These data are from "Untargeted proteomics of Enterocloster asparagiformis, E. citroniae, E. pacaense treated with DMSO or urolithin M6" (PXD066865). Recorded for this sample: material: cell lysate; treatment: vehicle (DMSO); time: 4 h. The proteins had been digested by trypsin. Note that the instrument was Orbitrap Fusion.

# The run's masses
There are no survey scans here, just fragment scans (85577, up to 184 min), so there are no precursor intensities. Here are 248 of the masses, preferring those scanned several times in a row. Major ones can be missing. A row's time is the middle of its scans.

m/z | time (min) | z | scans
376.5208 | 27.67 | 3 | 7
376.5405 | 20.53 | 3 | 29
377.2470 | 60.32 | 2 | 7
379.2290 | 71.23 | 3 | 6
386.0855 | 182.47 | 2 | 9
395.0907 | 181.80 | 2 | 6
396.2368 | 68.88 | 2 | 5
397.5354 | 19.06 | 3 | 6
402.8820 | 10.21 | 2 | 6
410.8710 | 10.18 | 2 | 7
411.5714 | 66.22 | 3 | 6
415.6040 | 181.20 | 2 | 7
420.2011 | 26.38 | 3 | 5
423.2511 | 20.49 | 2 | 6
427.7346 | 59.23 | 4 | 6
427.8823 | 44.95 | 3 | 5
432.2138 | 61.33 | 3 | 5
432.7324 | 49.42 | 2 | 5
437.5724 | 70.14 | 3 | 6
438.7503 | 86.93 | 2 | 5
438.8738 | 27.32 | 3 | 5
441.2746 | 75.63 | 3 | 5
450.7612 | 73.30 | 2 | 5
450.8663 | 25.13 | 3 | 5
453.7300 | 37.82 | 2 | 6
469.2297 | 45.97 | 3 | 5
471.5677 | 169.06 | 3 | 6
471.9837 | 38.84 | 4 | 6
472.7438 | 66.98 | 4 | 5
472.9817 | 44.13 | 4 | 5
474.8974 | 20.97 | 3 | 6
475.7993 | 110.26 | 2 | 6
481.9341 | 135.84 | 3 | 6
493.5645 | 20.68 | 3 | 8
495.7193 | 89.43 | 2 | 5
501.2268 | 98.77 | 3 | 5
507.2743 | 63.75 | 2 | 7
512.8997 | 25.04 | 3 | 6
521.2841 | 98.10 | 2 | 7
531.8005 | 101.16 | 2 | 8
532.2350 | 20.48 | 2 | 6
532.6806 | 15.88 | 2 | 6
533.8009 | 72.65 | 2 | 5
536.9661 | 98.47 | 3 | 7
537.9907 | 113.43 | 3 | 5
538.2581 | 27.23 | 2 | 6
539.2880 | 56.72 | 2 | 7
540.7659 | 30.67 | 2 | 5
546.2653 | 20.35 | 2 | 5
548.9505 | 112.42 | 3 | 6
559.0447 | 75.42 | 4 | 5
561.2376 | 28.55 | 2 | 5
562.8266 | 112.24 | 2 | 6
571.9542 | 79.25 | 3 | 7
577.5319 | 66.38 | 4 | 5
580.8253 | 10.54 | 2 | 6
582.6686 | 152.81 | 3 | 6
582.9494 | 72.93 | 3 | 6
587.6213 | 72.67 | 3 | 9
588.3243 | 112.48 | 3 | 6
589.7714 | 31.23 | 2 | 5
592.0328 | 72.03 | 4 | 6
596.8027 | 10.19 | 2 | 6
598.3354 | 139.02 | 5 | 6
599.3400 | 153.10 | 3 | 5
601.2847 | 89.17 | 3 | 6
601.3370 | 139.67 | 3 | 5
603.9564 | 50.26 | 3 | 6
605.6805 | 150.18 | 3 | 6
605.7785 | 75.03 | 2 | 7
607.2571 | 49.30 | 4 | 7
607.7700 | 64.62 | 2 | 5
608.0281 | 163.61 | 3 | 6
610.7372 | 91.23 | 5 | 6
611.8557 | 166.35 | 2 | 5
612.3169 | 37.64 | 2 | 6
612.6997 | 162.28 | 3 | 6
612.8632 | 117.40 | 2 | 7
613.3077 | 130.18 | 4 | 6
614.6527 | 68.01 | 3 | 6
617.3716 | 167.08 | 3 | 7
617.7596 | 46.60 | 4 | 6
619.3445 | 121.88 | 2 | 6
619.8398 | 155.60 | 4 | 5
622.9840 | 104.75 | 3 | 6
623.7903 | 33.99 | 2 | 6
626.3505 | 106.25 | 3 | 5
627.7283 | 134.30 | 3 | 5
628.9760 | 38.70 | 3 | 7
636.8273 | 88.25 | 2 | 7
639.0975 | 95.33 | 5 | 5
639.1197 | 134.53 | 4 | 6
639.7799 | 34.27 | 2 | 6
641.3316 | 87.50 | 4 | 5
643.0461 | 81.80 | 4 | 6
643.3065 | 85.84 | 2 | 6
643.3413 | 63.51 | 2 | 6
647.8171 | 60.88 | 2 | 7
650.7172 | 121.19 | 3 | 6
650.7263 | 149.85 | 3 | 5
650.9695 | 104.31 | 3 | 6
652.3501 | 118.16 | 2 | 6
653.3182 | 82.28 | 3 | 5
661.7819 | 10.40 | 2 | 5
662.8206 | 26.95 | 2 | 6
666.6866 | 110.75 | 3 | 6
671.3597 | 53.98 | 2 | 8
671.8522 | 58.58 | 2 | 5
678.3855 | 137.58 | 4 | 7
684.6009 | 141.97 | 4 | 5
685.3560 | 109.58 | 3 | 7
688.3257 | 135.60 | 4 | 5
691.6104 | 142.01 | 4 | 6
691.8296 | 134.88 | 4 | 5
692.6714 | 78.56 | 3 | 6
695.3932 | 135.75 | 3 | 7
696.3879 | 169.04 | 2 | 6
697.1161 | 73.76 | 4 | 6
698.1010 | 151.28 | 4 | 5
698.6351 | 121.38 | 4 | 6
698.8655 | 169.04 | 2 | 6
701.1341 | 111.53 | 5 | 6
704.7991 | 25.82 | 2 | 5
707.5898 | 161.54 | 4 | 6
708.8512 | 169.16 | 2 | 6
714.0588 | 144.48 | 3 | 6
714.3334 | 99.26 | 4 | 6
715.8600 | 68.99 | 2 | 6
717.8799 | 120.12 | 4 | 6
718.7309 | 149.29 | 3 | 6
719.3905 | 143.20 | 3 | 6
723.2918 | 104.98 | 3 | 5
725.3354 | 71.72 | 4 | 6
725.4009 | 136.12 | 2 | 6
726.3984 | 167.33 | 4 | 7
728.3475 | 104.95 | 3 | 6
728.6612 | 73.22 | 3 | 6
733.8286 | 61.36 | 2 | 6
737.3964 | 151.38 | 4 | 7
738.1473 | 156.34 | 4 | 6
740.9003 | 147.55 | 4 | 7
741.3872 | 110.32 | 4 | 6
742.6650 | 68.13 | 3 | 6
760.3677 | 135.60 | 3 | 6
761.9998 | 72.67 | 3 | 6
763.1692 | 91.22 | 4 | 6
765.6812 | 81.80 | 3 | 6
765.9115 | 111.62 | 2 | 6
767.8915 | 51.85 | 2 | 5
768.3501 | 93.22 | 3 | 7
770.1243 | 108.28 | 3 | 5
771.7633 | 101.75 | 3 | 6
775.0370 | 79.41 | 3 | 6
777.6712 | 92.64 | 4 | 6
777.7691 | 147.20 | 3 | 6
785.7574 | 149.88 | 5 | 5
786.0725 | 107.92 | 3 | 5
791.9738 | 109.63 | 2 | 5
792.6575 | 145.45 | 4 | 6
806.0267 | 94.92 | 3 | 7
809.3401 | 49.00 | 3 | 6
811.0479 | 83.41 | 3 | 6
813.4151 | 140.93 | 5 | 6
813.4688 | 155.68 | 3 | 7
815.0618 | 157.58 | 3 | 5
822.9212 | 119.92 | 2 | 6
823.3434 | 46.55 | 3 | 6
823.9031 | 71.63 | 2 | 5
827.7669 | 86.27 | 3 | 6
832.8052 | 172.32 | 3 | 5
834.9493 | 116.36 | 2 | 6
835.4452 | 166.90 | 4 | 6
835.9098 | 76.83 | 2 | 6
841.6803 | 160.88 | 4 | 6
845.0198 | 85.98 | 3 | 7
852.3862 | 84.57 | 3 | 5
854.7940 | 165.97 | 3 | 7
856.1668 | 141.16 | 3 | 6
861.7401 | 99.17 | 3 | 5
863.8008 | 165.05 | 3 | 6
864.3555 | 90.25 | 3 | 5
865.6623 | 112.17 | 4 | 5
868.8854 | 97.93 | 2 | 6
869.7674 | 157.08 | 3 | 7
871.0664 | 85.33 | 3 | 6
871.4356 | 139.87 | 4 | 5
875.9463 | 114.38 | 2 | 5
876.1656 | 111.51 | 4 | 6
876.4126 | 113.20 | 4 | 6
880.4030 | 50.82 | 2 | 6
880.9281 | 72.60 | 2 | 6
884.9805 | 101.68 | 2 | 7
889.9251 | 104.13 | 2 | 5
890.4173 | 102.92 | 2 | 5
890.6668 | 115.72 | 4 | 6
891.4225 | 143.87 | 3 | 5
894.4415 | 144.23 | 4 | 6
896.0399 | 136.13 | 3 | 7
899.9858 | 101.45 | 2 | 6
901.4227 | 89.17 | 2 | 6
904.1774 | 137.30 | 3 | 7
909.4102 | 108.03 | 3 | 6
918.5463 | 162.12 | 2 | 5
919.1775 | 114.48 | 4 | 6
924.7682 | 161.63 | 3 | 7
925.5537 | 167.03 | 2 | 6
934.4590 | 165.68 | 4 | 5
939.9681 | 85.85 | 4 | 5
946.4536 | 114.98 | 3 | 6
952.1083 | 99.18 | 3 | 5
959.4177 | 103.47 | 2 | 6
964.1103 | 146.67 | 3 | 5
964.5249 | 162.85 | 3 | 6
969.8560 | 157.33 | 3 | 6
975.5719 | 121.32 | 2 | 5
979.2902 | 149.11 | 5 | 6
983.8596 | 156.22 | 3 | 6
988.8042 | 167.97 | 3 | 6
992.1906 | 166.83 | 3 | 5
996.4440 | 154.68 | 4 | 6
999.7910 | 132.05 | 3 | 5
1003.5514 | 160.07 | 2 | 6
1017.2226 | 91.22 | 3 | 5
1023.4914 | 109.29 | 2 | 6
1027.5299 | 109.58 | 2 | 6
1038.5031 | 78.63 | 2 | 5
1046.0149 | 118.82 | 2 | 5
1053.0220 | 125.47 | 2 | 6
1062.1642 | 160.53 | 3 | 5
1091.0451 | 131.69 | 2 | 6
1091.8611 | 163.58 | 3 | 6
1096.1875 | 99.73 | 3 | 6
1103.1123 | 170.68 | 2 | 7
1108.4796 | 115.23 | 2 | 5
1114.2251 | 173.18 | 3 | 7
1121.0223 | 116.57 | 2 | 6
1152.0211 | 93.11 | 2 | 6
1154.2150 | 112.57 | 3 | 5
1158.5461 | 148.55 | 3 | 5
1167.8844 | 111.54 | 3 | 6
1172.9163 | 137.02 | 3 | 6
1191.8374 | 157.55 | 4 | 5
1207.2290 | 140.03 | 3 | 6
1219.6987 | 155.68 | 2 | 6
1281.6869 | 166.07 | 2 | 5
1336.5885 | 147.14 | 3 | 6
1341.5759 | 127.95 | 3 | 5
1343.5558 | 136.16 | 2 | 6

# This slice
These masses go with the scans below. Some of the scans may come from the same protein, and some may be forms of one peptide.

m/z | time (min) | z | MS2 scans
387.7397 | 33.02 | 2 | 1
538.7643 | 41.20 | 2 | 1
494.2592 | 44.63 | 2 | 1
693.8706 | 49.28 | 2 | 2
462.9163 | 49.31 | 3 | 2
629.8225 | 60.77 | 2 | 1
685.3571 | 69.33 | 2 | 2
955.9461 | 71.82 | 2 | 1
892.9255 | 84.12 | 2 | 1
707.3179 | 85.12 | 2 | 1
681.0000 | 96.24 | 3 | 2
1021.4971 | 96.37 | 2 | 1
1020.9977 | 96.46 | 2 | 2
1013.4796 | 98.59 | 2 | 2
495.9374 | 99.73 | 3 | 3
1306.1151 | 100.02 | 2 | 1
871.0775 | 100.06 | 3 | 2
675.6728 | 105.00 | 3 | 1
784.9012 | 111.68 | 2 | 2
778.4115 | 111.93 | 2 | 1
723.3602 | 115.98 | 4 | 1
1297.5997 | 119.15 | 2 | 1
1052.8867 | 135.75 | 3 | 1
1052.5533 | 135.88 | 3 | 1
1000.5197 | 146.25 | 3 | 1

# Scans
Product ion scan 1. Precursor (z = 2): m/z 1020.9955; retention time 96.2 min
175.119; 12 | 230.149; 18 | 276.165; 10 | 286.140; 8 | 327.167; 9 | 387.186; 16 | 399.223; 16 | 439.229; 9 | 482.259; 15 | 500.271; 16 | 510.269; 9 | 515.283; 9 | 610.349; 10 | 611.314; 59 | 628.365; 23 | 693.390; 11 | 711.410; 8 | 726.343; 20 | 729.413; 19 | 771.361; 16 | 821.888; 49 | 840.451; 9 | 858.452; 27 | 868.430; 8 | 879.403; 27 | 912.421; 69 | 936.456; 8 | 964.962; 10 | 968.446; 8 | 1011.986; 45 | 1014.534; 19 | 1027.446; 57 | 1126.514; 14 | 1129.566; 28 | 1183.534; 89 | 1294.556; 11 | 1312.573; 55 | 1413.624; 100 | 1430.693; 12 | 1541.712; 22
Proposed sequence: LGIDTKTEGVDWDTAYTR [very strong]
Protein: ABC transporter, substrate-binding protein, family 5 (CLOSTASPAR_05210, C0D7G3, [Clostridium] asparagiforme)
Peaks accounted for: 175.119 y1; 276.165 y2; 439.229 y3; 510.269 y4; 611.314 y5; 726.343 y6; 912.421 y7; 1027.446 y8; 1126.514 y9; 1183.534 y10; 1312.573 y11; 1413.624 y12; 1541.712 y13; 771.361 y13++; 821.888 y14++; 879.403 y15++; 399.223 b4; 500.271 b5; 628.365 b6; 729.413 b7; 858.452 b8; 1014.534 b10; 1129.566 b11; 1294.556 y11-H2O; 482.259 b5-H2O; 610.349 b6-H2O; 711.410 b7-H2O; 840.451 b8-H2O; 1011.986 precursor-H2O++; 230.149 internal TK; 286.140 internal GID; 387.186 internal GIDT

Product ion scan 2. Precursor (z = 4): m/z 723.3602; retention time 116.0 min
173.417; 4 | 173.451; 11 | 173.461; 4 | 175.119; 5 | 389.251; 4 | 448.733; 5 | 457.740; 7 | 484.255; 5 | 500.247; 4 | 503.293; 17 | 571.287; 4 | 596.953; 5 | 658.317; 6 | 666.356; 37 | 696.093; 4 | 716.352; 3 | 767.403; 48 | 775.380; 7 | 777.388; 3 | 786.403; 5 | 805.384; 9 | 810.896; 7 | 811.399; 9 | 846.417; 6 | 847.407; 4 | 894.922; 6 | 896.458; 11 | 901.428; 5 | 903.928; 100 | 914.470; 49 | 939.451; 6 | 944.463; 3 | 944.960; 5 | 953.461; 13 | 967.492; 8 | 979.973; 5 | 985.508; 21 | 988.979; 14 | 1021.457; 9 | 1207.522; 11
Proposed sequence: IRDDASFTDGEKLTAADVAFTYNTLR [very strong]
Protein: ABC transporter, substrate-binding protein, family 5 (CLOSTASPAR_05210, C0D7G3, [Clostridium] asparagiforme)
Peaks accounted for: 175.119 y1; 389.251 y3; 503.293 y4; 666.356 y5; 767.403 y6; 914.470 y7; 457.740 y7++; 985.508 y8; 500.247 b4; 571.287 b5; 658.317 b6; 805.384 b7; 1021.457 b9; 1207.522 b11; 775.380 b14++; 810.896 b15++; 846.417 b16++; 903.928 b17++; 953.461 b18++; 988.979 b19++; 896.458 y7-H2O; 448.733 y7-H2O++; 967.492 y8-H2O; 484.255 y8-H2O++; 894.922 b17-H2O++; 944.463 b18-H2O++; 979.973 b19-H2O++; 777.388 a7; 811.399 b15++ 13C; 944.960 b18-H2O++ 13C

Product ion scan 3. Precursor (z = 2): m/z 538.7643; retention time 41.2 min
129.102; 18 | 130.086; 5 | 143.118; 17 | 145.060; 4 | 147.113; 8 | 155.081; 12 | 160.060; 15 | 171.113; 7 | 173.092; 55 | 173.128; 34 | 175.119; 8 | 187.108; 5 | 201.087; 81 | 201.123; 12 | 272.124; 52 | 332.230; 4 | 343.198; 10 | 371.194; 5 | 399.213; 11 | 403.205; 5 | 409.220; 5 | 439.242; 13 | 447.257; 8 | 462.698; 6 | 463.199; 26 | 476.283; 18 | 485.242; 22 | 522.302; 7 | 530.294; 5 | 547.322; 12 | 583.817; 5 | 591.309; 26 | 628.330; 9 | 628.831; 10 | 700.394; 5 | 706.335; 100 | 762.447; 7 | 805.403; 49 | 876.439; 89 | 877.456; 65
Proposed sequence: AEAVDDTTVR [very strong]
Protein: ABC transporter, substrate-binding protein, family 5 (CLOSTASPAR_05210, C0D7G3, [Clostridium] asparagiforme)
Peaks accounted for: 175.119 y1; 476.283 y4; 591.309 y5; 706.335 y6; 805.403 y7; 403.205 y7++; 876.439 y8; 201.087 b2; 272.124 b3; 371.194 b4; 173.092 a2; 343.198 a4; 143.118 internal AV-CO; 171.113 internal AV; 173.128 internal TV-CO; 201.123 internal TV

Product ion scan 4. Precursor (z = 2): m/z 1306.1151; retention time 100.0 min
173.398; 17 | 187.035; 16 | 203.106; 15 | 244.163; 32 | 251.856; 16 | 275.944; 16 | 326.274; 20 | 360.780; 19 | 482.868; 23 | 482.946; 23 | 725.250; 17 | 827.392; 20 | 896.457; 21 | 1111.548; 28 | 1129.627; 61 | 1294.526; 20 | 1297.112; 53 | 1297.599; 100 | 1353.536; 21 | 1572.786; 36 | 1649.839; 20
Proposed sequence: QWDRGQQVIFEANPDYYGEAPK [weak]
Protein: ABC transporter, substrate-binding protein, family 5 (CLOSTASPAR_05210, C0D7G3, [Clostridium] asparagiforme), if the peptide is right
Peaks accounted for: 244.163 y2; 827.392 y7; 1111.548 b9; 1572.786 b13; 1297.112 precursor-H2O++; 1297.599 precursor-NH3++

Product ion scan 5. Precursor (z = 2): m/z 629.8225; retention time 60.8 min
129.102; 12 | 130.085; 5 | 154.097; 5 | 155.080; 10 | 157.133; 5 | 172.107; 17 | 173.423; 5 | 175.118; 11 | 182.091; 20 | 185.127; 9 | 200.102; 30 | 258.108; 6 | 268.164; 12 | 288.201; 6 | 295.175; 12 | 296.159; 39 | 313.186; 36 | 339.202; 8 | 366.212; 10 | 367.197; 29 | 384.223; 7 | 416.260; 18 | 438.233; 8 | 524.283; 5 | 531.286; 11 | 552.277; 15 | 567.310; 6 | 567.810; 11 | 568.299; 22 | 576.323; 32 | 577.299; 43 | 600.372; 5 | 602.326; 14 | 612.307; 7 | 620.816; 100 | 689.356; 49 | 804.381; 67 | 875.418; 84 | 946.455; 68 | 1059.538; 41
Proposed sequence: QALAADSADQLR [very strong]
Protein: ABC transporter, substrate-binding protein, family 5 (CLOSTASPAR_05210, C0D7G3, [Clostridium] asparagiforme)
Peaks accounted for: 175.118 y1; 288.201 y2; 416.260 y3; 531.286 y4; 602.326 y5; 689.356 y6; 804.381 y7; 875.418 y8; 946.455 y9; 1059.538 y10; 200.102 b2; 313.186 b3; 384.223 b4; 182.091 b2-H2O; 295.175 b3-H2O; 296.159 b3-NH3; 366.212 b4-H2O; 367.197 b4-NH3; 438.233 b5-NH3; 552.277 b6-H2O; 172.107 a2; 620.816 precursor-H2O++; 157.133 internal AL-CO; 185.127 internal AL; 258.108 internal AAD

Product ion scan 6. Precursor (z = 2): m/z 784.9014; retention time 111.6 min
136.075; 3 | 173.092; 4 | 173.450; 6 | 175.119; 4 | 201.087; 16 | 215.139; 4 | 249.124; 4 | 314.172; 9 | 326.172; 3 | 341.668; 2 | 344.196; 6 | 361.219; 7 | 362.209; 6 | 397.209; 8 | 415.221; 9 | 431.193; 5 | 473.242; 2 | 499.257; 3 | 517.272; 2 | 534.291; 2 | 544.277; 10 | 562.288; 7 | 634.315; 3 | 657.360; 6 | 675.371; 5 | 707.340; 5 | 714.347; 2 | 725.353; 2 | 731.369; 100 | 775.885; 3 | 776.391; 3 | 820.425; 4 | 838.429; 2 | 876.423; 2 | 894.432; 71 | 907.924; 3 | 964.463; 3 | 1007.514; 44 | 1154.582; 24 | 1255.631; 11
Proposed sequence: AELTFLYPASDSVR [very strong]
Protein: ABC transporter, substrate-binding protein, family 5 (CLOSTASPAR_05210, C0D7G3, [Clostridium] asparagiforme)
Peaks accounted for: 175.119 y1; 361.219 y3; 634.315 y6; 731.369 y7; 894.432 y8; 1007.514 y9; 1154.582 y10; 1255.631 y11; 201.087 b2; 314.172 b3; 415.221 b4; 562.288 b5; 675.371 b6; 838.429 b7; 344.196 y3-NH3; 714.347 y7-NH3; 876.423 y8-H2O; 397.209 b4-H2O; 544.277 b5-H2O; 657.360 b6-H2O; 820.425 b7-H2O; 173.092 a2; 534.291 a5; 776.391 precursor-NH3++; 215.139 internal LT; 249.124 internal TF; 362.209 internal LTF; 136.075 Imm-Y

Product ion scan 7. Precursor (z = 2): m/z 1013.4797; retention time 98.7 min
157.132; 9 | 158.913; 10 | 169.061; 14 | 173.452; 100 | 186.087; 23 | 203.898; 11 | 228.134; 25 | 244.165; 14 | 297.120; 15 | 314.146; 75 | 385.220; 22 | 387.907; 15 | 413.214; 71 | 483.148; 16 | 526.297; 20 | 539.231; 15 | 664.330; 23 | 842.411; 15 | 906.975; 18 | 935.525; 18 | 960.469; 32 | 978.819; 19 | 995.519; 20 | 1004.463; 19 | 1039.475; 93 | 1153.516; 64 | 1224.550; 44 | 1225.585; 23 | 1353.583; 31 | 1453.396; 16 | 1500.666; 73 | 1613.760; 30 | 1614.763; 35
Proposed sequence: GQQVIFEANPDYYGEAPK [very strong]
Protein: ABC transporter, substrate-binding protein, family 5 (CLOSTASPAR_05210, C0D7G3, [Clostridium] asparagiforme)
Peaks accounted for: 244.165 y2; 664.330 y6; 1039.475 y9; 1153.516 y10; 1224.550 y11; 1353.583 y12; 1500.666 y13; 1613.760 y14; 186.087 b2; 314.146 b3; 413.214 b4; 526.297 b5; 169.061 b2-NH3; 297.120 b3-NH3; 385.220 a4; 228.134 internal QV; 1614.763 y14 13C

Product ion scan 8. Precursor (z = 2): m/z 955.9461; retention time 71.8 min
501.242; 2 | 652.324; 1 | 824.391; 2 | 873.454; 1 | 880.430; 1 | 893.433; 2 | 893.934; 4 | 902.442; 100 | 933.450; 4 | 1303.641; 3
Proposed sequence: not identified

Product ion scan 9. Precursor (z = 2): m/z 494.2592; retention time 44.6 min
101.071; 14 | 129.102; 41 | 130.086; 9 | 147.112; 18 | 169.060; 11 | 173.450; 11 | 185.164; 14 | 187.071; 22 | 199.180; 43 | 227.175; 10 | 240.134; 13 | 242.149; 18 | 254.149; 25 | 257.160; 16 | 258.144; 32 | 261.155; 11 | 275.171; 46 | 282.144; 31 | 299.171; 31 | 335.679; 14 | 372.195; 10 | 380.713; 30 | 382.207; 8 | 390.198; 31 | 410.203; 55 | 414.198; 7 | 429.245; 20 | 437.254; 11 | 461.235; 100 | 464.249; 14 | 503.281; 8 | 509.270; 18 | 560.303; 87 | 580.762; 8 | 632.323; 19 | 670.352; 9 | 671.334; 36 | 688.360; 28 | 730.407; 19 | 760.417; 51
Proposed sequence: EGLQVADQK [very strong]
Protein: ABC transporter, substrate-binding protein, family 5 (CLOSTASPAR_05210, C0D7G3, [Clostridium] asparagiforme)
Peaks accounted for: 147.112 y1; 275.171 y2; 390.198 y3; 461.235 y4; 560.303 y5; 688.360 y6; 187.071 b2; 129.102 y1-H2O; 130.086 y1-NH3; 257.160 y2-H2O; 258.144 y2-NH3; 670.352 y6-H2O; 671.334 y6-NH3; 335.679 y6-H2O++; 169.060 b2-H2O; 282.144 b3-H2O; 410.203 b4-H2O; 509.270 b5-H2O; 242.149 internal LQ; 299.171 internal GLQ; 414.198 internal QVAD; 101.071 Imm-Q

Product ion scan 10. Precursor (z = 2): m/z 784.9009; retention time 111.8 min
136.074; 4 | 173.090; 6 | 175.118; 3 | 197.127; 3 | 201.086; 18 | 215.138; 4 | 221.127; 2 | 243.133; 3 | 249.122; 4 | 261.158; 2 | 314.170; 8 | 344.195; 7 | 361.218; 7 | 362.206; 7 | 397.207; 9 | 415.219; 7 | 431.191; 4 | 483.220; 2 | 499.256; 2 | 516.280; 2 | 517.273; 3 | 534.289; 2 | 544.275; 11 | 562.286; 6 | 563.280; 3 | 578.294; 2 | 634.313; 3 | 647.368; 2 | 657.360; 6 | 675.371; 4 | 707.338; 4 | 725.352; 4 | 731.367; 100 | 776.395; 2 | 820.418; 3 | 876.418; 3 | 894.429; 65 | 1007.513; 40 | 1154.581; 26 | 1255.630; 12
The same precursor as scan 6 and at about the same time. Shared peaks include that scan's y1, y3, y6, y7, y8, y9, y10 and y11.
Proposed sequence: AELTFLYPASDSVR [very strong]
Protein: ABC transporter, substrate-binding protein, family 5 (CLOSTASPAR_05210, C0D7G3, [Clostridium] asparagiforme)
Peaks accounted for: 175.118 y1; 361.218 y3; 563.280 y5; 634.313 y6; 731.367 y7; 894.429 y8; 1007.513 y9; 1154.581 y10; 1255.630 y11; 201.086 b2; 314.170 b3; 415.219 b4; 562.286 b5; 675.371 b6; 344.195 y3-NH3; 876.418 y8-H2O; 397.207 b4-H2O; 544.275 b5-H2O; 657.360 b6-H2O; 820.418 b7-H2O; 173.090 a2; 534.289 a5; 776.395 precursor-NH3++; 197.127 internal LT-H2O; 215.138 internal LT; 221.127 internal TF-CO; 243.133 internal EL; 249.122 internal TF; 261.158 internal FL; 362.206 internal LTF; 136.074 Imm-Y

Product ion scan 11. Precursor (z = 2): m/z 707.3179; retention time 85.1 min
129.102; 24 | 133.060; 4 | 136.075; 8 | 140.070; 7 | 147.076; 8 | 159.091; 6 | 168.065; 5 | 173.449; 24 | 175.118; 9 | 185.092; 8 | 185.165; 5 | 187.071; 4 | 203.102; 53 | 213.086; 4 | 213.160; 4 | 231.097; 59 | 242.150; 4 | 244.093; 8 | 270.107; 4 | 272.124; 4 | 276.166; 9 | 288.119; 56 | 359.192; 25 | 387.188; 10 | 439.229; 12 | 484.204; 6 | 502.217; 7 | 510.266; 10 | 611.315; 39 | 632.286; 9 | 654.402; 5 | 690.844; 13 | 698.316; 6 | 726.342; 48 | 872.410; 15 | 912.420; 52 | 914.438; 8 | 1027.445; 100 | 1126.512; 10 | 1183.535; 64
Relative to scan 1, the neutral mass is about 627.36 Da lighter. Recurring here: scan 1's y3, y4, y5, y6, y7, y8, y9 and y10. Moved by the same mass: that scan's b8 to 231.097 (b2 here), b10 to 387.188 (b4 here), b11 to 502.217 (b5 here).
Proposed sequence: TEGVDWDTAYTR [very strong]
Protein: ABC transporter, substrate-binding protein, family 5 (CLOSTASPAR_05210, C0D7G3, [Clostridium] asparagiforme)
Peaks accounted for: 175.118 y1; 276.166 y2; 439.229 y3; 510.266 y4; 611.315 y5; 726.342 y6; 912.420 y7; 1027.445 y8; 1126.512 y9; 1183.535 y10; 231.097 b2; 288.119 b3; 387.188 b4; 502.217 b5; 213.086 b2-H2O; 270.107 b3-H2O; 484.204 b5-H2O; 203.102 a2; 359.192 a4; 698.316 precursor-H2O++; 187.071 internal EG; 272.124 internal GVD; 136.075 Imm-Y; 159.091 Imm-W

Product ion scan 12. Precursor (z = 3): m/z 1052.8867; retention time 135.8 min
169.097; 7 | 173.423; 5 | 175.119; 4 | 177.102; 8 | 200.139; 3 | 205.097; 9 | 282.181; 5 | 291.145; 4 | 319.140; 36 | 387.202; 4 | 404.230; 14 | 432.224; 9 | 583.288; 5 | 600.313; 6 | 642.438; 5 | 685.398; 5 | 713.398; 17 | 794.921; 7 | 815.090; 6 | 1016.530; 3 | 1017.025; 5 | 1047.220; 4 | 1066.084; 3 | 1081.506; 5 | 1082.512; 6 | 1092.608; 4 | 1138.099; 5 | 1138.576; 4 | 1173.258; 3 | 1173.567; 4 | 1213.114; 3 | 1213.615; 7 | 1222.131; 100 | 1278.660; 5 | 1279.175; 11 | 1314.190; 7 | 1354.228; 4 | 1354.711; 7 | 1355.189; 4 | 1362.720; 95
Proposed sequence: GFNLPAIPAGSVSAEGVPLGNDFTSDVLVRR picked at isotope +1 [strong]
Protein: ABC transporter, substrate-binding protein, family 5 (CLOSTASPAR_05210, C0D7G3, [Clostridium] asparagiforme)
Peaks accounted for: 175.119 y1; 642.438 y5; 1092.608 y9; 794.921 y14++; 1016.530 y19++; 1222.131 y24++; 1314.190 y26++; 1362.720 y27++; 205.097 b2; 319.140 b3; 432.224 b4; 600.313 b6; 713.398 b7; 1213.114 y24-H2O++; 1213.615 y24-NH3++; 583.288 b6-NH3; 177.102 a2; 291.145 a3; 404.230 a4; 685.398 a7; 169.097 internal PA; 282.181 internal LPA; 1017.025 y19++ 13C

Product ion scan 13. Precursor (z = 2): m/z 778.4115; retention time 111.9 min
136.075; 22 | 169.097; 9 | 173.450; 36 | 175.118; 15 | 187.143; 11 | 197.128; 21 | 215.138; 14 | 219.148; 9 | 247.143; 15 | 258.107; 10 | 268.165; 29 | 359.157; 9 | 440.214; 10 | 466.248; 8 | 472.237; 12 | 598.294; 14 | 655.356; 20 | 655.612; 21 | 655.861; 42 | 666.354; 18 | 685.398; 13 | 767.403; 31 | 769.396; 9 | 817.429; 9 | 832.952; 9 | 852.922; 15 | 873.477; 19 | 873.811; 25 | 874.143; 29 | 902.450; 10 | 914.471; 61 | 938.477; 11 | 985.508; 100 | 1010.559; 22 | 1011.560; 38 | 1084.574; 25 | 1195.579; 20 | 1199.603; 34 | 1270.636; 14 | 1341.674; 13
Compared with scan 2, the neutral mass is about 1334.60 Da lighter. The peaks in common include scan 2's y1, y5, y6, y7 and y8.
Proposed sequence: LTAADVAFTYNTLR [very strong]
Protein: ABC transporter, substrate-binding protein, family 5 (CLOSTASPAR_05210, C0D7G3, [Clostridium] asparagiforme)
Peaks accounted for: 175.118 y1; 666.354 y5; 767.403 y6; 914.471 y7; 985.508 y8; 1084.574 y9; 1199.603 y10; 1270.636 y11; 1341.674 y12; 215.138 b2; 472.237 b5; 197.128 b2-H2O; 268.165 b3-H2O; 187.143 a2; 769.396 precursor-H2O++; 258.107 internal AAD; 359.157 internal TAAD; 136.075 Imm-Y

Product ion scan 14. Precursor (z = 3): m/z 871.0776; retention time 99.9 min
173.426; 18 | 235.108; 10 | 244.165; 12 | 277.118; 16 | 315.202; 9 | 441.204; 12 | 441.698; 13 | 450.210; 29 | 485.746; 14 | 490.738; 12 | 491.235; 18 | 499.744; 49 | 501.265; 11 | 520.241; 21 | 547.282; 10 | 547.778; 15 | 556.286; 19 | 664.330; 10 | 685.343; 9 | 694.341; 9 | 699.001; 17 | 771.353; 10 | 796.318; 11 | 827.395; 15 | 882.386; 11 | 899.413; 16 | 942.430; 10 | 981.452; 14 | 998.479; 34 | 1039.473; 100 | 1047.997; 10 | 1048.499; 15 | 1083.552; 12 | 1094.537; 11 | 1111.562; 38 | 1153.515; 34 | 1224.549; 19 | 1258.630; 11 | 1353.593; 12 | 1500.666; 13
Compared with scan 7, the neutral mass is about 585.27 Da heavier. Shared peaks include scan 7's y2, y6, y9, y10, y11, y12 and y13. Moved by the same mass: that scan's b2 to 771.353 (b6 here), b3 to 899.413 (b7 here), b4 to 998.479 (b8 here), b5 to 1111.562 (b9 here).
Proposed sequence: QWDRGQQVIFEANPDYYGEAPK [very strong]
Protein: ABC transporter, substrate-binding protein, family 5 (CLOSTASPAR_05210, C0D7G3, [Clostridium] asparagiforme)
Peaks accounted for: 244.165 y2; 315.202 y3; 501.265 y5; 664.330 y6; 827.395 y7; 1039.473 y9; 520.241 y9++; 1153.515 y10; 1224.549 y11; 1353.593 y12; 1500.666 y13; 771.353 b6; 899.413 b7; 450.210 b7++; 998.479 b8; 499.744 b8++; 1111.562 b9; 556.286 b9++; 1258.630 b10; 694.341 b11++; 882.386 b7-NH3; 441.204 b7-H2O++; 441.698 b7-NH3++; 981.452 b8-NH3; 490.738 b8-H2O++; 491.235 b8-NH3++; 1094.537 b9-NH3; 547.282 b9-H2O++; 547.778 b9-NH3++; 277.118 internal FE

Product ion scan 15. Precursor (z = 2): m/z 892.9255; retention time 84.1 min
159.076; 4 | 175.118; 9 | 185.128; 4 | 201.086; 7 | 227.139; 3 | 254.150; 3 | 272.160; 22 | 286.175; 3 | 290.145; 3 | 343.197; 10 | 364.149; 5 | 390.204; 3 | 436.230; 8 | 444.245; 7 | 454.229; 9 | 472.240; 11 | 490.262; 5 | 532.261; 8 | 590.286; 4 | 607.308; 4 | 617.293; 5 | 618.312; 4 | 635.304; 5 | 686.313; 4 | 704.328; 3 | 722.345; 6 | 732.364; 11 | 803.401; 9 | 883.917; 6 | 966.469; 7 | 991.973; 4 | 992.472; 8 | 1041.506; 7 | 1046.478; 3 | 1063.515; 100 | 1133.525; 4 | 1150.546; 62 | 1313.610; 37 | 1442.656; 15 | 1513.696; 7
Proposed sequence: TGLAEYSPYANQTVDR [very strong]
Protein: ABC transporter, substrate-binding protein, family 5 (CLOSTASPAR_05210, C0D7G3, [Clostridium] asparagiforme)
Peaks accounted for: 175.118 y1; 290.145 y2; 490.262 y4; 732.364 y6; 803.401 y7; 966.469 y8; 1063.515 y9; 532.261 y9++; 1150.546 y10; 1313.610 y11; 1442.656 y12; 1513.696 y13; 159.076 b2; 272.160 b3; 343.197 b4; 472.240 b5; 635.304 b6; 1133.525 y10-NH3; 254.150 b3-H2O; 454.229 b5-H2O; 617.293 b6-H2O; 704.328 b7-H2O; 444.245 a5; 607.308 a6; 883.917 precursor-H2O++; 185.128 internal LA; 201.086 internal AE; 364.149 internal AEY

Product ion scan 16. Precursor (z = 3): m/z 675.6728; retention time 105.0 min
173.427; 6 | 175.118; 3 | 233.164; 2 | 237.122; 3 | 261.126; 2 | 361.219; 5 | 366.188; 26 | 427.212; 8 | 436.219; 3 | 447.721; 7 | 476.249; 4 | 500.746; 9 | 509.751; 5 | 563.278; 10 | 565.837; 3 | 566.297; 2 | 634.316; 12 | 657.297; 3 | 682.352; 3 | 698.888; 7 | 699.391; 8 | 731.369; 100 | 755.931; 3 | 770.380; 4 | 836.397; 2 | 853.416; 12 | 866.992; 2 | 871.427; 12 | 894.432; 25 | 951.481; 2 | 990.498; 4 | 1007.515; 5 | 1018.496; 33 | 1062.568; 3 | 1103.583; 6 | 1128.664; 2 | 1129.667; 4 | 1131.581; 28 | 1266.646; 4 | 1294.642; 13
Against scan 6, the neutral mass is about 456.21 Da heavier. The peaks in common include scan 6's y1, y3, y6, y7, y8 and y9. Moved by the same mass: scan 6's b2 to 657.297 (b6 here), b3 to 770.380 (b7 here), b4 to 871.427 (b8 here), b5 to 1018.496 (b9 here), b6 to 1131.581 (b10 here).
Proposed sequence: DGQRAELTFLYPASDSVR [very strong]
Protein: ABC transporter, substrate-binding protein, family 5 (CLOSTASPAR_05210, C0D7G3, [Clostridium] asparagiforme)
Peaks accounted for: 175.118 y1; 361.219 y3; 476.249 y4; 563.278 y5; 634.316 y6; 731.369 y7; 366.188 y7++; 894.432 y8; 447.721 y8++; 1007.515 y9; 657.297 b6; 770.380 b7; 871.427 b8; 436.219 b8++; 1018.496 b9; 509.751 b9++; 1131.581 b10; 566.297 b10++; 1294.642 b11; 990.498 y9-NH3; 853.416 b8-H2O; 427.212 b8-H2O++; 500.746 b9-H2O++; 1103.583 a10; 1266.646 a11; 261.126 internal YP

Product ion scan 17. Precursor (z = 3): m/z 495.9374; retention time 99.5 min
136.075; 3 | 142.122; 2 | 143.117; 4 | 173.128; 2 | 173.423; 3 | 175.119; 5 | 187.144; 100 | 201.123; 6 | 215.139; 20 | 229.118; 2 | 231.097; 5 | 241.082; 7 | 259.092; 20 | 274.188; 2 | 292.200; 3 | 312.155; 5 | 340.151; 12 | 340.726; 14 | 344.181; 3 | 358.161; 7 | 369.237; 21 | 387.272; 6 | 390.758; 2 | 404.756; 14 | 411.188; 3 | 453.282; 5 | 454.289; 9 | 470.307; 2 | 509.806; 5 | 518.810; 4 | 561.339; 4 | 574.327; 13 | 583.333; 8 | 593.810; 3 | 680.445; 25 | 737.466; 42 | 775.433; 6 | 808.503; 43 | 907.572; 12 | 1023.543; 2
Proposed sequence: VTVYSYLDEIRK [weak]
Protein: YheO-like protein (CLOSTASPAR_03072, C0D1D4, [Clostridium] asparagiforme), if the peptide is right
Peaks accounted for: 1023.543 y8; 593.810 y9++; 201.123 b2; 173.128 a2; 136.075 Imm-Y

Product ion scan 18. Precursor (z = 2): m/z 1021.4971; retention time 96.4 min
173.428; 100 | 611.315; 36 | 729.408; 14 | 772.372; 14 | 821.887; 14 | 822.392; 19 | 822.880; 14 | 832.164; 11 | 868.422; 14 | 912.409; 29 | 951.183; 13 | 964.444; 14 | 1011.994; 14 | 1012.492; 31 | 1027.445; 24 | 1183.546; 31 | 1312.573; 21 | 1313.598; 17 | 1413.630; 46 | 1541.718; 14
Proposed sequence: LGIDTKTEGVDWDTAYTR picked at isotope +1 [very strong]
Protein: ABC transporter, substrate-binding protein, family 5 (CLOSTASPAR_05210, C0D7G3, [Clostridium] asparagiforme)
Peaks accounted for: 611.315 y5; 912.409 y7; 1027.445 y8; 1183.546 y10; 1312.573 y11; 1413.630 y12; 1541.718 y13; 821.887 y14++; 964.444 y17++; 729.408 b7; 1011.994 precursor-H2O++; 1012.492 precursor-NH3++; 822.392 y14++ 13C

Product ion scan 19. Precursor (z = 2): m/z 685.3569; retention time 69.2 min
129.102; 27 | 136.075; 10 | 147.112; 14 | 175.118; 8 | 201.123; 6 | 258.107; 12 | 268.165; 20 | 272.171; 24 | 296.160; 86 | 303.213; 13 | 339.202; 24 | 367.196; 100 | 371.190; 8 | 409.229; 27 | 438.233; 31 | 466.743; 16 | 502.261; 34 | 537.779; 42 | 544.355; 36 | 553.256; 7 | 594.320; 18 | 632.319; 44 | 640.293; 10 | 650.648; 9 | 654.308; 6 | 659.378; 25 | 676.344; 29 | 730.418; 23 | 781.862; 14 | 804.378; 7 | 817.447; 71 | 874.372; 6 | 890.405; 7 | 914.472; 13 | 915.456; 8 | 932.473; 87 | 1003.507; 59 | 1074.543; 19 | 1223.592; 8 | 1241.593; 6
Proposed sequence: (-17.03)-QALAADSADQLRK [very strong]
Protein: ABC transporter, substrate-binding protein, family 5 (CLOSTASPAR_05210, C0D7G3, [Clostridium] asparagiforme)
Peaks accounted for: 147.112 y1; 303.213 y2; 544.355 y4; 659.378 y5; 730.418 y6; 817.447 y7; 409.229 y7++; 932.473 y8; 466.743 y8++; 1003.507 y9; 502.261 y9++; 1074.543 y10; 537.779 y10++; 594.320 y11++; 296.160 b3; 367.196 b4; 438.233 b5; 553.256 b6; 640.293 b7; 1223.592 b12; 129.102 y1-H2O; 914.472 y8-H2O; 915.456 y8-NH3; 268.165 a3; 339.202 a4; 676.344 precursor-H2O++; 258.107 internal AAD; 371.190 internal LAAD

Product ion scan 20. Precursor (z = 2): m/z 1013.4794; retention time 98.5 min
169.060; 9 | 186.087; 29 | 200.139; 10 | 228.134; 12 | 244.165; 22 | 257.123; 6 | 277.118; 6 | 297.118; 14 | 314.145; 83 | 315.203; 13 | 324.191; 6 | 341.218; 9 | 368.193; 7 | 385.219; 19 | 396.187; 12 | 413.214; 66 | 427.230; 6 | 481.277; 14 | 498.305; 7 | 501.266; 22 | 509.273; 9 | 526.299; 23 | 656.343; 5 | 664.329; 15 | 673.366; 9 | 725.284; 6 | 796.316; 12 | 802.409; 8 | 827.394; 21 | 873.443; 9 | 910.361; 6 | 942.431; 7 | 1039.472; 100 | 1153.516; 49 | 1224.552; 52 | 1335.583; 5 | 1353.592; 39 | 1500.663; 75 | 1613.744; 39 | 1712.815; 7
The same precursor as scan 7 and at about the same time. Shared peaks include scan 7's y2, y6, y9, y10, y11, y12, y13 and y14.
Proposed sequence: GQQVIFEANPDYYGEAPK [very strong]
Protein: ABC transporter, substrate-binding protein, family 5 (CLOSTASPAR_05210, C0D7G3, [Clostridium] asparagiforme)
Peaks accounted for: 244.165 y2; 315.203 y3; 501.266 y5; 664.329 y6; 827.394 y7; 1039.472 y9; 1153.516 y10; 1224.552 y11; 1353.592 y12; 1500.663 y13; 1613.744 y14; 1712.815 y15; 186.087 b2; 314.145 b3; 413.214 b4; 526.299 b5; 673.366 b6; 802.409 b7; 873.443 b8; 1335.583 y12-H2O; 169.060 b2-NH3; 297.118 b3-NH3; 396.187 b4-NH3; 509.273 b5-NH3; 656.343 b6-NH3; 385.219 a4; 498.305 a5; 200.139 internal QV-CO; 228.134 internal QV; 257.123 internal QQ; 277.118 internal FE; 341.218 internal QVI

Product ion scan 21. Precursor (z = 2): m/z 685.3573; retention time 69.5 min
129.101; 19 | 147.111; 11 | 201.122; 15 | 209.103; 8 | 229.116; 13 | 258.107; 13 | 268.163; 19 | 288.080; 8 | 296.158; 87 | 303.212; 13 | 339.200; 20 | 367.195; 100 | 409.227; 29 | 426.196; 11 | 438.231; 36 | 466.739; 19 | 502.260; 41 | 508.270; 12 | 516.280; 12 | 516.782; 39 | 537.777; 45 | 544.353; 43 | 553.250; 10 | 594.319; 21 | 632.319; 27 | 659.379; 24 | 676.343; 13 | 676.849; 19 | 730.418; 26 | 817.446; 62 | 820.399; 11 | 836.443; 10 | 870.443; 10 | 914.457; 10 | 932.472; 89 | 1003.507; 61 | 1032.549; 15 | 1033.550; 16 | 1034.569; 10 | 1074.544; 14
The same precursor as scan 19 and at about the same time. The peaks in common include scan 19's y7++, y8, y8++, y9, y9++, y10, y10++ and y11++.
Proposed sequence: (-17.03)-QALAADSADQLRK [very strong]
Protein: ABC transporter, substrate-binding protein, family 5 (CLOSTASPAR_05210, C0D7G3, [Clostridium] asparagiforme)
Peaks accounted for: 147.111 y1; 303.212 y2; 544.353 y4; 659.379 y5; 730.418 y6; 817.446 y7; 409.227 y7++; 932.472 y8; 466.739 y8++; 1003.507 y9; 502.260 y9++; 1074.544 y10; 537.777 y10++; 594.319 y11++; 296.158 b3; 367.195 b4; 438.231 b5; 129.101 y1-H2O; 914.457 y8-H2O; 268.163 a3; 339.200 a4; 676.343 precursor-H2O++; 258.107 internal AAD; 676.849 precursor-H2O++ 13C

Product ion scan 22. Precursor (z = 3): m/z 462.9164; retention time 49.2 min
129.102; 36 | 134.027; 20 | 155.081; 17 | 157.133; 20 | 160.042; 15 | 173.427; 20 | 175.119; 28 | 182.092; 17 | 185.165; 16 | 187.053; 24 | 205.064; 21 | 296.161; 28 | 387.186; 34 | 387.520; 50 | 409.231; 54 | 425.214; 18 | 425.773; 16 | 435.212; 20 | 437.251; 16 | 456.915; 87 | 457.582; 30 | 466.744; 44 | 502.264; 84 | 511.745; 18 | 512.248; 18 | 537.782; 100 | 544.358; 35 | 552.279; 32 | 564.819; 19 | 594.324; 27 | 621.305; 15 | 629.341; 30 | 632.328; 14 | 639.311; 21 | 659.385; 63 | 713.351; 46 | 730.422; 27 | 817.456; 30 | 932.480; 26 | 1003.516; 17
Against scan 21, this peptide measures about 17.03 Da heavier. Recurring here: scan 21's y7, y7++, y8, y8++, y9, y9++, y10++ and y11++.
Proposed sequence: QALAADSADQLRK [very strong]
Protein: ABC transporter, substrate-binding protein, family 5 (CLOSTASPAR_05210, C0D7G3, [Clostridium] asparagiforme)
Peaks accounted for: 544.358 y4; 659.385 y5; 730.422 y6; 817.456 y7; 409.231 y7++; 932.480 y8; 466.744 y8++; 1003.516 y9; 502.264 y9++; 537.782 y10++; 594.324 y11++; 129.102 y1-H2O; 182.092 b2-H2O; 296.161 b3-NH3; 437.251 b5-H2O; 552.279 b6-H2O; 639.311 b7-H2O; 456.915 precursor-H2O+++

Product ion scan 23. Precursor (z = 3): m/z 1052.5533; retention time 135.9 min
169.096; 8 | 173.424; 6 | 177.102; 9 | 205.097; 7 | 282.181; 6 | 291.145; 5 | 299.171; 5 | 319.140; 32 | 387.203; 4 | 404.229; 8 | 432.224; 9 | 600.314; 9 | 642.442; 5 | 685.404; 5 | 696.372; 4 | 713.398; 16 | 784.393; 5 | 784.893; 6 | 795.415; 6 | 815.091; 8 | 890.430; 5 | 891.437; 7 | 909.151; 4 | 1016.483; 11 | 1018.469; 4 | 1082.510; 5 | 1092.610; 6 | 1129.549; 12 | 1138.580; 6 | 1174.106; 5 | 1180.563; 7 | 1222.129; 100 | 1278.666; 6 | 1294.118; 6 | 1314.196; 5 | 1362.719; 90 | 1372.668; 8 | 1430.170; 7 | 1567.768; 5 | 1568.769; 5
Proposed sequence: GFNLPAIPAGSVSAEGVPLGNDFTSDVLVRR [strong]
Protein: ABC transporter, substrate-binding protein, family 5 (CLOSTASPAR_05210, C0D7G3, [Clostridium] asparagiforme)
Peaks accounted for: 642.442 y5; 1092.610 y9; 1222.129 y24++; 1278.666 y25++; 1314.196 y26++; 1362.719 y27++; 205.097 b2; 319.140 b3; 432.224 b4; 600.314 b6; 713.398 b7; 696.372 b7-NH3; 177.102 a2; 291.145 a3; 404.229 a4; 685.404 a7; 169.096 internal PA; 282.181 internal LPA

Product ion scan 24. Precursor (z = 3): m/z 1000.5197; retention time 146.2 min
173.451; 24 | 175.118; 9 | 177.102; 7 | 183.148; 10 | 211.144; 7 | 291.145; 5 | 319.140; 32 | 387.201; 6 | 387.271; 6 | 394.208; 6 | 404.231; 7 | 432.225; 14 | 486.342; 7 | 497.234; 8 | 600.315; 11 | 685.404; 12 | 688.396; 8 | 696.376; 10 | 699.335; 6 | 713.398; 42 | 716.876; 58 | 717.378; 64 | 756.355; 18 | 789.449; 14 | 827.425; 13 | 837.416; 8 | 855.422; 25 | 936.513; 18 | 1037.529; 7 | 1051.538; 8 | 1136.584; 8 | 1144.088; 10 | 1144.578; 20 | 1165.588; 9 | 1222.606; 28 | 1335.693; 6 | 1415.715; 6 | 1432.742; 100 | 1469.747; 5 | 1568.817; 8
Against scan 23, the neutral mass is about 156.10 Da lighter. The peaks in common include scan 23's b3, b4, b6 and b7. Shifted by that mass, divided by the ion's charge: scan 23's y5 to 486.342 (y4 here), y9 to 936.513 (y8 here), y24++ to 1144.088 (y23++ here).
Proposed sequence: GFNLPAIPAGSVSAEGVPLGNDFTSDVLVR [very strong]
Protein: ABC transporter, substrate-binding protein, family 5 (CLOSTASPAR_05210, C0D7G3, [Clostridium] asparagiforme)
Peaks accounted for: 175.118 y1; 387.271 y3; 486.342 y4; 688.396 y6; 789.449 y7; 936.513 y8; 1051.538 y9; 1165.588 y10; 1222.606 y11; 1335.693 y12; 1432.742 y13; 716.876 y13++; 1144.088 y23++; 319.140 b3; 432.225 b4; 600.315 b6; 713.398 b7; 1415.715 y13-NH3; 696.376 b7-NH3; 177.102 a2; 291.145 a3; 404.231 a4; 685.404 a7; 183.148 internal LP-CO; 211.144 internal LP; 497.234 internal PLGND; 717.378 y13++ 13C

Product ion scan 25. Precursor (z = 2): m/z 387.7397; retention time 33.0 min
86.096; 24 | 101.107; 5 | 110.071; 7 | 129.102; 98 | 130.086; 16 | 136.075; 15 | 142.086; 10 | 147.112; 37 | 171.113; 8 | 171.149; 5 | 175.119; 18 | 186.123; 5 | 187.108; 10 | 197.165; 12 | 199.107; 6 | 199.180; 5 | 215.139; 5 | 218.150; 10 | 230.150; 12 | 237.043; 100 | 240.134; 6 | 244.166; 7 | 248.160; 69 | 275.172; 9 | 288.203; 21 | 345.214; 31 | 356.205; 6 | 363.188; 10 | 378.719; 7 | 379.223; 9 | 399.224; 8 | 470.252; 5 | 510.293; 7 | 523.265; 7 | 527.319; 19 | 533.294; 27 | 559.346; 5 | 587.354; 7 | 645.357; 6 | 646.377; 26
Proposed sequence: KLGIDTK [strong]
Protein: ABC transporter, substrate-binding protein, family 5 (CLOSTASPAR_05210, C0D7G3, [Clostridium] asparagiforme)
Peaks accounted for: 147.112 y1; 248.160 y2; 363.188 y3; 533.294 y5; 646.377 y6; 527.319 b5; 129.102 y1-H2O; 130.086 y1-NH3; 230.150 y2-H2O; 510.293 b5-NH3; 101.107 a1; 379.223 precursor-NH3++; 399.224 internal LGID; 86.096 Imm-L/I

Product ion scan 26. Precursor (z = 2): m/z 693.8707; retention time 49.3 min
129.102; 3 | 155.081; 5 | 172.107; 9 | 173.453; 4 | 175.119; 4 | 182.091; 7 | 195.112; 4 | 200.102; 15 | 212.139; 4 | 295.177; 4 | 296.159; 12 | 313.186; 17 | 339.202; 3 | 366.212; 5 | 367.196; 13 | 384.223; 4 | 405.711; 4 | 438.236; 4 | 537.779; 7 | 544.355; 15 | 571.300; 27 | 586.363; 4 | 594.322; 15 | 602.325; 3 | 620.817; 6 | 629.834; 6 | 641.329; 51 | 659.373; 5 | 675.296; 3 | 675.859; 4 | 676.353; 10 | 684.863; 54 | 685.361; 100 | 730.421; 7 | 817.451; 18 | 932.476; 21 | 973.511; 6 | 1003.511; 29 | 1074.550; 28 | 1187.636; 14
Same neutral mass as scan 22, in a different charge state and at about the same time. Recurring here: scan 22's y4, y6, y7, y8, y9, y10++ and y11++.
Proposed sequence: QALAADSADQLRK [very strong]
Protein: ABC transporter, substrate-binding protein, family 5 (CLOSTASPAR_05210, C0D7G3, [Clostridium] asparagiforme)
Peaks accounted for: 544.355 y4; 730.421 y6; 817.451 y7; 932.476 y8; 1003.511 y9; 1074.550 y10; 537.779 y10++; 1187.636 y11; 594.322 y11++; 629.834 y12++; 200.102 b2; 313.186 b3; 384.223 b4; 620.817 b12++; 129.102 y1-H2O; 182.091 b2-H2O; 295.177 b3-H2O; 296.159 b3-NH3; 366.212 b4-H2O; 367.196 b4-NH3; 438.236 b5-NH3; 172.107 a2; 684.863 precursor-H2O++; 685.361 precursor-NH3++

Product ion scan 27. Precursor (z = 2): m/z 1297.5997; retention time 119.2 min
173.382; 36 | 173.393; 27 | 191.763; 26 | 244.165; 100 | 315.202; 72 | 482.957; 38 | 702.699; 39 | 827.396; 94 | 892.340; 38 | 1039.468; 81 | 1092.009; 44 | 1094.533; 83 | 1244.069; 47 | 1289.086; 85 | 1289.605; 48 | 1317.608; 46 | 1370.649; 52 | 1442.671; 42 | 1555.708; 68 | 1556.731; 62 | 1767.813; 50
Against scan 14, this peptide measures about 17.03 Da lighter. Recurring here: scan 14's y2, y3, y7 and y9. Shifted by that mass: scan 14's b9 to 1094.533.
Proposed sequence: (-17.03)-QWDRGQQVIFEANPDYYGEAPK [strong]
Protein: ABC transporter, substrate-binding protein, family 5 (CLOSTASPAR_05210, C0D7G3, [Clostridium] asparagiforme)
Peaks accounted for: 244.165 y2; 315.202 y3; 827.396 y7; 1039.468 y9; 1094.533 b9; 1370.649 b11; 1555.708 b13; 1767.813 b15; 1289.086 precursor-NH3++

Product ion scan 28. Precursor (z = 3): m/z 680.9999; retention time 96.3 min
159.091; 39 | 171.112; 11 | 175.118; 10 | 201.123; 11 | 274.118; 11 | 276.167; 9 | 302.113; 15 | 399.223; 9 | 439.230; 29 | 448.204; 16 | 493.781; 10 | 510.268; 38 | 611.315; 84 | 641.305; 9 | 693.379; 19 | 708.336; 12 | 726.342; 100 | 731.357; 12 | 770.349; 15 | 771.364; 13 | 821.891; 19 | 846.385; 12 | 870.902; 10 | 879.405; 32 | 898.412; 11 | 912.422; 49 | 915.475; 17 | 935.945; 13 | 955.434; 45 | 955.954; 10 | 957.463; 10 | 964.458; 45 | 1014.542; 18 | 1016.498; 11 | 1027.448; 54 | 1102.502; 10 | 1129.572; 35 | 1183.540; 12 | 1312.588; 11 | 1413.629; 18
Same neutral mass as scan 1, in a different charge state and at about the same time. Shared peaks include scan 1's y7, y8, y10, y11, y12, y13++, y14++ and y15++.
Proposed sequence: LGIDTKTEGVDWDTAYTR [very strong]
Protein: ABC transporter, substrate-binding protein, family 5 (CLOSTASPAR_05210, C0D7G3, [Clostridium] asparagiforme)
Peaks accounted for: 175.118 y1; 276.167 y2; 439.230 y3; 510.268 y4; 611.315 y5; 726.342 y6; 912.422 y7; 1027.448 y8; 1183.540 y10; 1312.588 y11; 1413.629 y12; 771.364 y13++; 821.891 y14++; 879.405 y15++; 935.945 y16++; 964.458 y17++; 171.112 b2; 399.223 b4; 915.475 b9; 1014.542 b10; 1129.572 b11; 708.336 y6-H2O; 448.204 y7-NH3++; 274.118 internal DW-CO; 302.113 internal DW; 159.091 Imm-W

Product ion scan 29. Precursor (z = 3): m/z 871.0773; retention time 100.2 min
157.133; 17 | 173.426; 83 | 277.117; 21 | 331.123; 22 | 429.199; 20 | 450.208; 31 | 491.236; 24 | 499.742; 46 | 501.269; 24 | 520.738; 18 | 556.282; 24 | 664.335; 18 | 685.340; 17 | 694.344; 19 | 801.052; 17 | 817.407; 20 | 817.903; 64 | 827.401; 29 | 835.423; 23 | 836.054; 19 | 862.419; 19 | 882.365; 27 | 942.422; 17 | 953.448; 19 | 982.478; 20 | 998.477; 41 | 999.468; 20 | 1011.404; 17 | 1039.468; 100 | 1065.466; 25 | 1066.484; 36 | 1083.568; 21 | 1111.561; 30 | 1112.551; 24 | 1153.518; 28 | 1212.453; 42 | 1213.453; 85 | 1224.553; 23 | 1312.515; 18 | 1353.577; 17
The same precursor as scan 14 and at about the same time. The peaks in common include that scan's b11++, y5, y6, y7, y9, y10, y11 and y12.
Proposed sequence: QWDRGQQVIFEANPDYYGEAPK [very strong]
Protein: ABC transporter, substrate-binding protein, family 5 (CLOSTASPAR_05210, C0D7G3, [Clostridium] asparagiforme)
Peaks accounted for: 501.269 y5; 664.335 y6; 827.401 y7; 942.422 y8; 1039.468 y9; 1153.518 y10; 1224.553 y11; 1353.577 y12; 450.208 b7++; 998.477 b8; 499.742 b8++; 1111.561 b9; 556.282 b9++; 694.344 b11++; 835.423 b14++; 491.236 b8-NH3++; 685.340 b11-H2O++; 1083.568 a9; 277.117 internal FE

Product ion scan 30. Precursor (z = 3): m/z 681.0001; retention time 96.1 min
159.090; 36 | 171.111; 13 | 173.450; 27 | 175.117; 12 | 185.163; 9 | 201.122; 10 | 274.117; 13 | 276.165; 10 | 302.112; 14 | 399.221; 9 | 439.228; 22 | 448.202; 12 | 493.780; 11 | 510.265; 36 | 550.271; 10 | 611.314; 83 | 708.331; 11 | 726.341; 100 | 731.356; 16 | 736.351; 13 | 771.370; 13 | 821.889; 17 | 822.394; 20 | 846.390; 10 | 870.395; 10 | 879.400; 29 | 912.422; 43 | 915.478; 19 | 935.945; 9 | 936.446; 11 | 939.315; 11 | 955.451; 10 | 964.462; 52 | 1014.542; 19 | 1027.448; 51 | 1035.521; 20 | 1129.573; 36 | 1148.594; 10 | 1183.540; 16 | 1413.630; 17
Same precursor as scan 28 and at about the same time. The peaks in common include that scan's y8, y10, y12, y13++, y14++, y15++, y16++ and y17++.
Proposed sequence: LGIDTKTEGVDWDTAYTR [very strong]
Protein: ABC transporter, substrate-binding protein, family 5 (CLOSTASPAR_05210, C0D7G3, [Clostridium] asparagiforme)
Peaks accounted for: 175.117 y1; 276.165 y2; 439.228 y3; 510.265 y4; 611.314 y5; 726.341 y6; 912.422 y7; 1027.448 y8; 1183.540 y10; 1413.630 y12; 771.370 y13++; 821.889 y14++; 879.400 y15++; 935.945 y16++; 964.462 y17++; 171.111 b2; 399.221 b4; 915.478 b9; 1014.542 b10; 1129.573 b11; 708.331 y6-H2O; 448.202 y7-NH3++; 870.395 y15-H2O++; 955.451 y17-H2O++; 274.117 internal DW-CO; 302.112 internal DW; 159.090 Imm-W; 822.394 y14++ 13C; 936.446 y16++ 13C

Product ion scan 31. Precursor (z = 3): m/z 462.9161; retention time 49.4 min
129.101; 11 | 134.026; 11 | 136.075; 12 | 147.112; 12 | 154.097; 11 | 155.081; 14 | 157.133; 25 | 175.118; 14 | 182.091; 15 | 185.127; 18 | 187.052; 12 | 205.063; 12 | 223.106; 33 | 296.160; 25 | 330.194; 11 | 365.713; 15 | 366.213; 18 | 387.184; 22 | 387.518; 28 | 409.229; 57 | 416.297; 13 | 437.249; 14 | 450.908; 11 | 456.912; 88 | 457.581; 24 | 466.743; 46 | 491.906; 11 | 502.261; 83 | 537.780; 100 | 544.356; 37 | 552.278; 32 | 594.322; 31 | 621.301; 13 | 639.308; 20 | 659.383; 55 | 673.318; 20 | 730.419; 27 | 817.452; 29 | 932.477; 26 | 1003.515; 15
Same neutral mass as scan 26, in a different charge state and at about the same time. Shared peaks include scan 26's y4, y6, y7, y8, y9, y10++ and y11++.
Proposed sequence: QALAADSADQLRK [very strong]
Protein: ABC transporter, substrate-binding protein, family 5 (CLOSTASPAR_05210, C0D7G3, [Clostridium] asparagiforme)
Peaks accounted for: 147.112 y1; 416.297 y3; 544.356 y4; 659.383 y5; 330.194 y5++; 730.419 y6; 365.713 y6++; 817.452 y7; 409.229 y7++; 932.477 y8; 466.743 y8++; 1003.515 y9; 502.261 y9++; 537.780 y10++; 594.322 y11++; 129.101 y1-H2O; 182.091 b2-H2O; 296.160 b3-NH3; 366.213 b4-H2O; 437.249 b5-H2O; 552.278 b6-H2O; 639.308 b7-H2O; 456.912 precursor-H2O+++; 157.133 internal AL-CO; 185.127 internal AL

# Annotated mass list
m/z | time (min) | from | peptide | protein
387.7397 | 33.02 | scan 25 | KLGIDTK | ABC transporter, substrate-binding protein, family 5 (C0D7G3)
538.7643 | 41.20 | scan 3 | AEAVDDTTVR | ABC transporter, substrate-binding protein, family 5 (C0D7G3)
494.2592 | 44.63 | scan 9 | EGLQVADQK | ABC transporter, substrate-binding protein, family 5 (C0D7G3)
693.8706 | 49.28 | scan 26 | QALAADSADQLRK | ABC transporter, substrate-binding protein, family 5 (C0D7G3)
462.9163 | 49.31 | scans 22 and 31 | QALAADSADQLRK | ABC transporter, substrate-binding protein, family 5 (C0D7G3)
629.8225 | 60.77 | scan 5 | QALAADSADQLR | ABC transporter, substrate-binding protein, family 5 (C0D7G3)
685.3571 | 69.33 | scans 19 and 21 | (-17.03)-QALAADSADQLRK | ABC transporter, substrate-binding protein, family 5 (C0D7G3)
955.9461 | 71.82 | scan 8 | no label | -
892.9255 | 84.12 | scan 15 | TGLAEYSPYANQTVDR | ABC transporter, substrate-binding protein, family 5 (C0D7G3)
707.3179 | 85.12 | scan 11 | TEGVDWDTAYTR | ABC transporter, substrate-binding protein, family 5 (C0D7G3)
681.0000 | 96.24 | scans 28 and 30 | LGIDTKTEGVDWDTAYTR | ABC transporter, substrate-binding protein, family 5 (C0D7G3)
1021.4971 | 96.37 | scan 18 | LGIDTKTEGVDWDTAYTR picked at isotope +1 | ABC transporter, substrate-binding protein, family 5 (C0D7G3)
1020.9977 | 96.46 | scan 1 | LGIDTKTEGVDWDTAYTR | ABC transporter, substrate-binding protein, family 5 (C0D7G3)
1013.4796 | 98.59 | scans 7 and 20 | GQQVIFEANPDYYGEAPK | ABC transporter, substrate-binding protein, family 5 (C0D7G3)
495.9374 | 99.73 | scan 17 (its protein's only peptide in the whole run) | VTVYSYLDEIRK (uncertain) | YheO-like protein (C0D1D4), if the peptide is right (rests on one peptide)
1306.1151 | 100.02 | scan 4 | QWDRGQQVIFEANPDYYGEAPK (uncertain) | ABC transporter, substrate-binding protein, family 5 (C0D7G3), if the peptide is right
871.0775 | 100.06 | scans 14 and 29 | QWDRGQQVIFEANPDYYGEAPK | ABC transporter, substrate-binding protein, family 5 (C0D7G3)
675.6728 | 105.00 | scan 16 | DGQRAELTFLYPASDSVR | ABC transporter, substrate-binding protein, family 5 (C0D7G3)
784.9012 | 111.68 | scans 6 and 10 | AELTFLYPASDSVR | ABC transporter, substrate-binding protein, family 5 (C0D7G3)
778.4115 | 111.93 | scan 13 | LTAADVAFTYNTLR | ABC transporter, substrate-binding protein, family 5 (C0D7G3)
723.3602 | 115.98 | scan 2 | IRDDASFTDGEKLTAADVAFTYNTLR | ABC transporter, substrate-binding protein, family 5 (C0D7G3)
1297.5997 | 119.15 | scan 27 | (-17.03)-QWDRGQQVIFEANPDYYGEAPK | ABC transporter, substrate-binding protein, family 5 (C0D7G3)
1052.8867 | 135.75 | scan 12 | GFNLPAIPAGSVSAEGVPLGNDFTSDVLVRR picked at isotope +1 | ABC transporter, substrate-binding protein, family 5 (C0D7G3)
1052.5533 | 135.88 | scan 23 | GFNLPAIPAGSVSAEGVPLGNDFTSDVLVRR | ABC transporter, substrate-binding protein, family 5 (C0D7G3)
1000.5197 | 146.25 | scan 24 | GFNLPAIPAGSVSAEGVPLGNDFTSDVLVR | ABC transporter, substrate-binding protein, family 5 (C0D7G3)

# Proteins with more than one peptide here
- Scans 1, 2, 3, 5, 6, 7, 9, 10, 11, 12, 13, 14, 15, 16, 18, 19, 20, 21, 22, 23, 24, 25, 26, 27, 28, 29, 30 and 31: 16 peptides of ABC transporter, substrate-binding protein, family 5 (CLOSTASPAR_05210, C0D7G3, [Clostridium] asparagiforme). These scans cover residues 124-149, 163-172, 215-236, 288-318, 384-432, 460-475 and 526-534 of its 554 residues. Scan 4 may belong here too.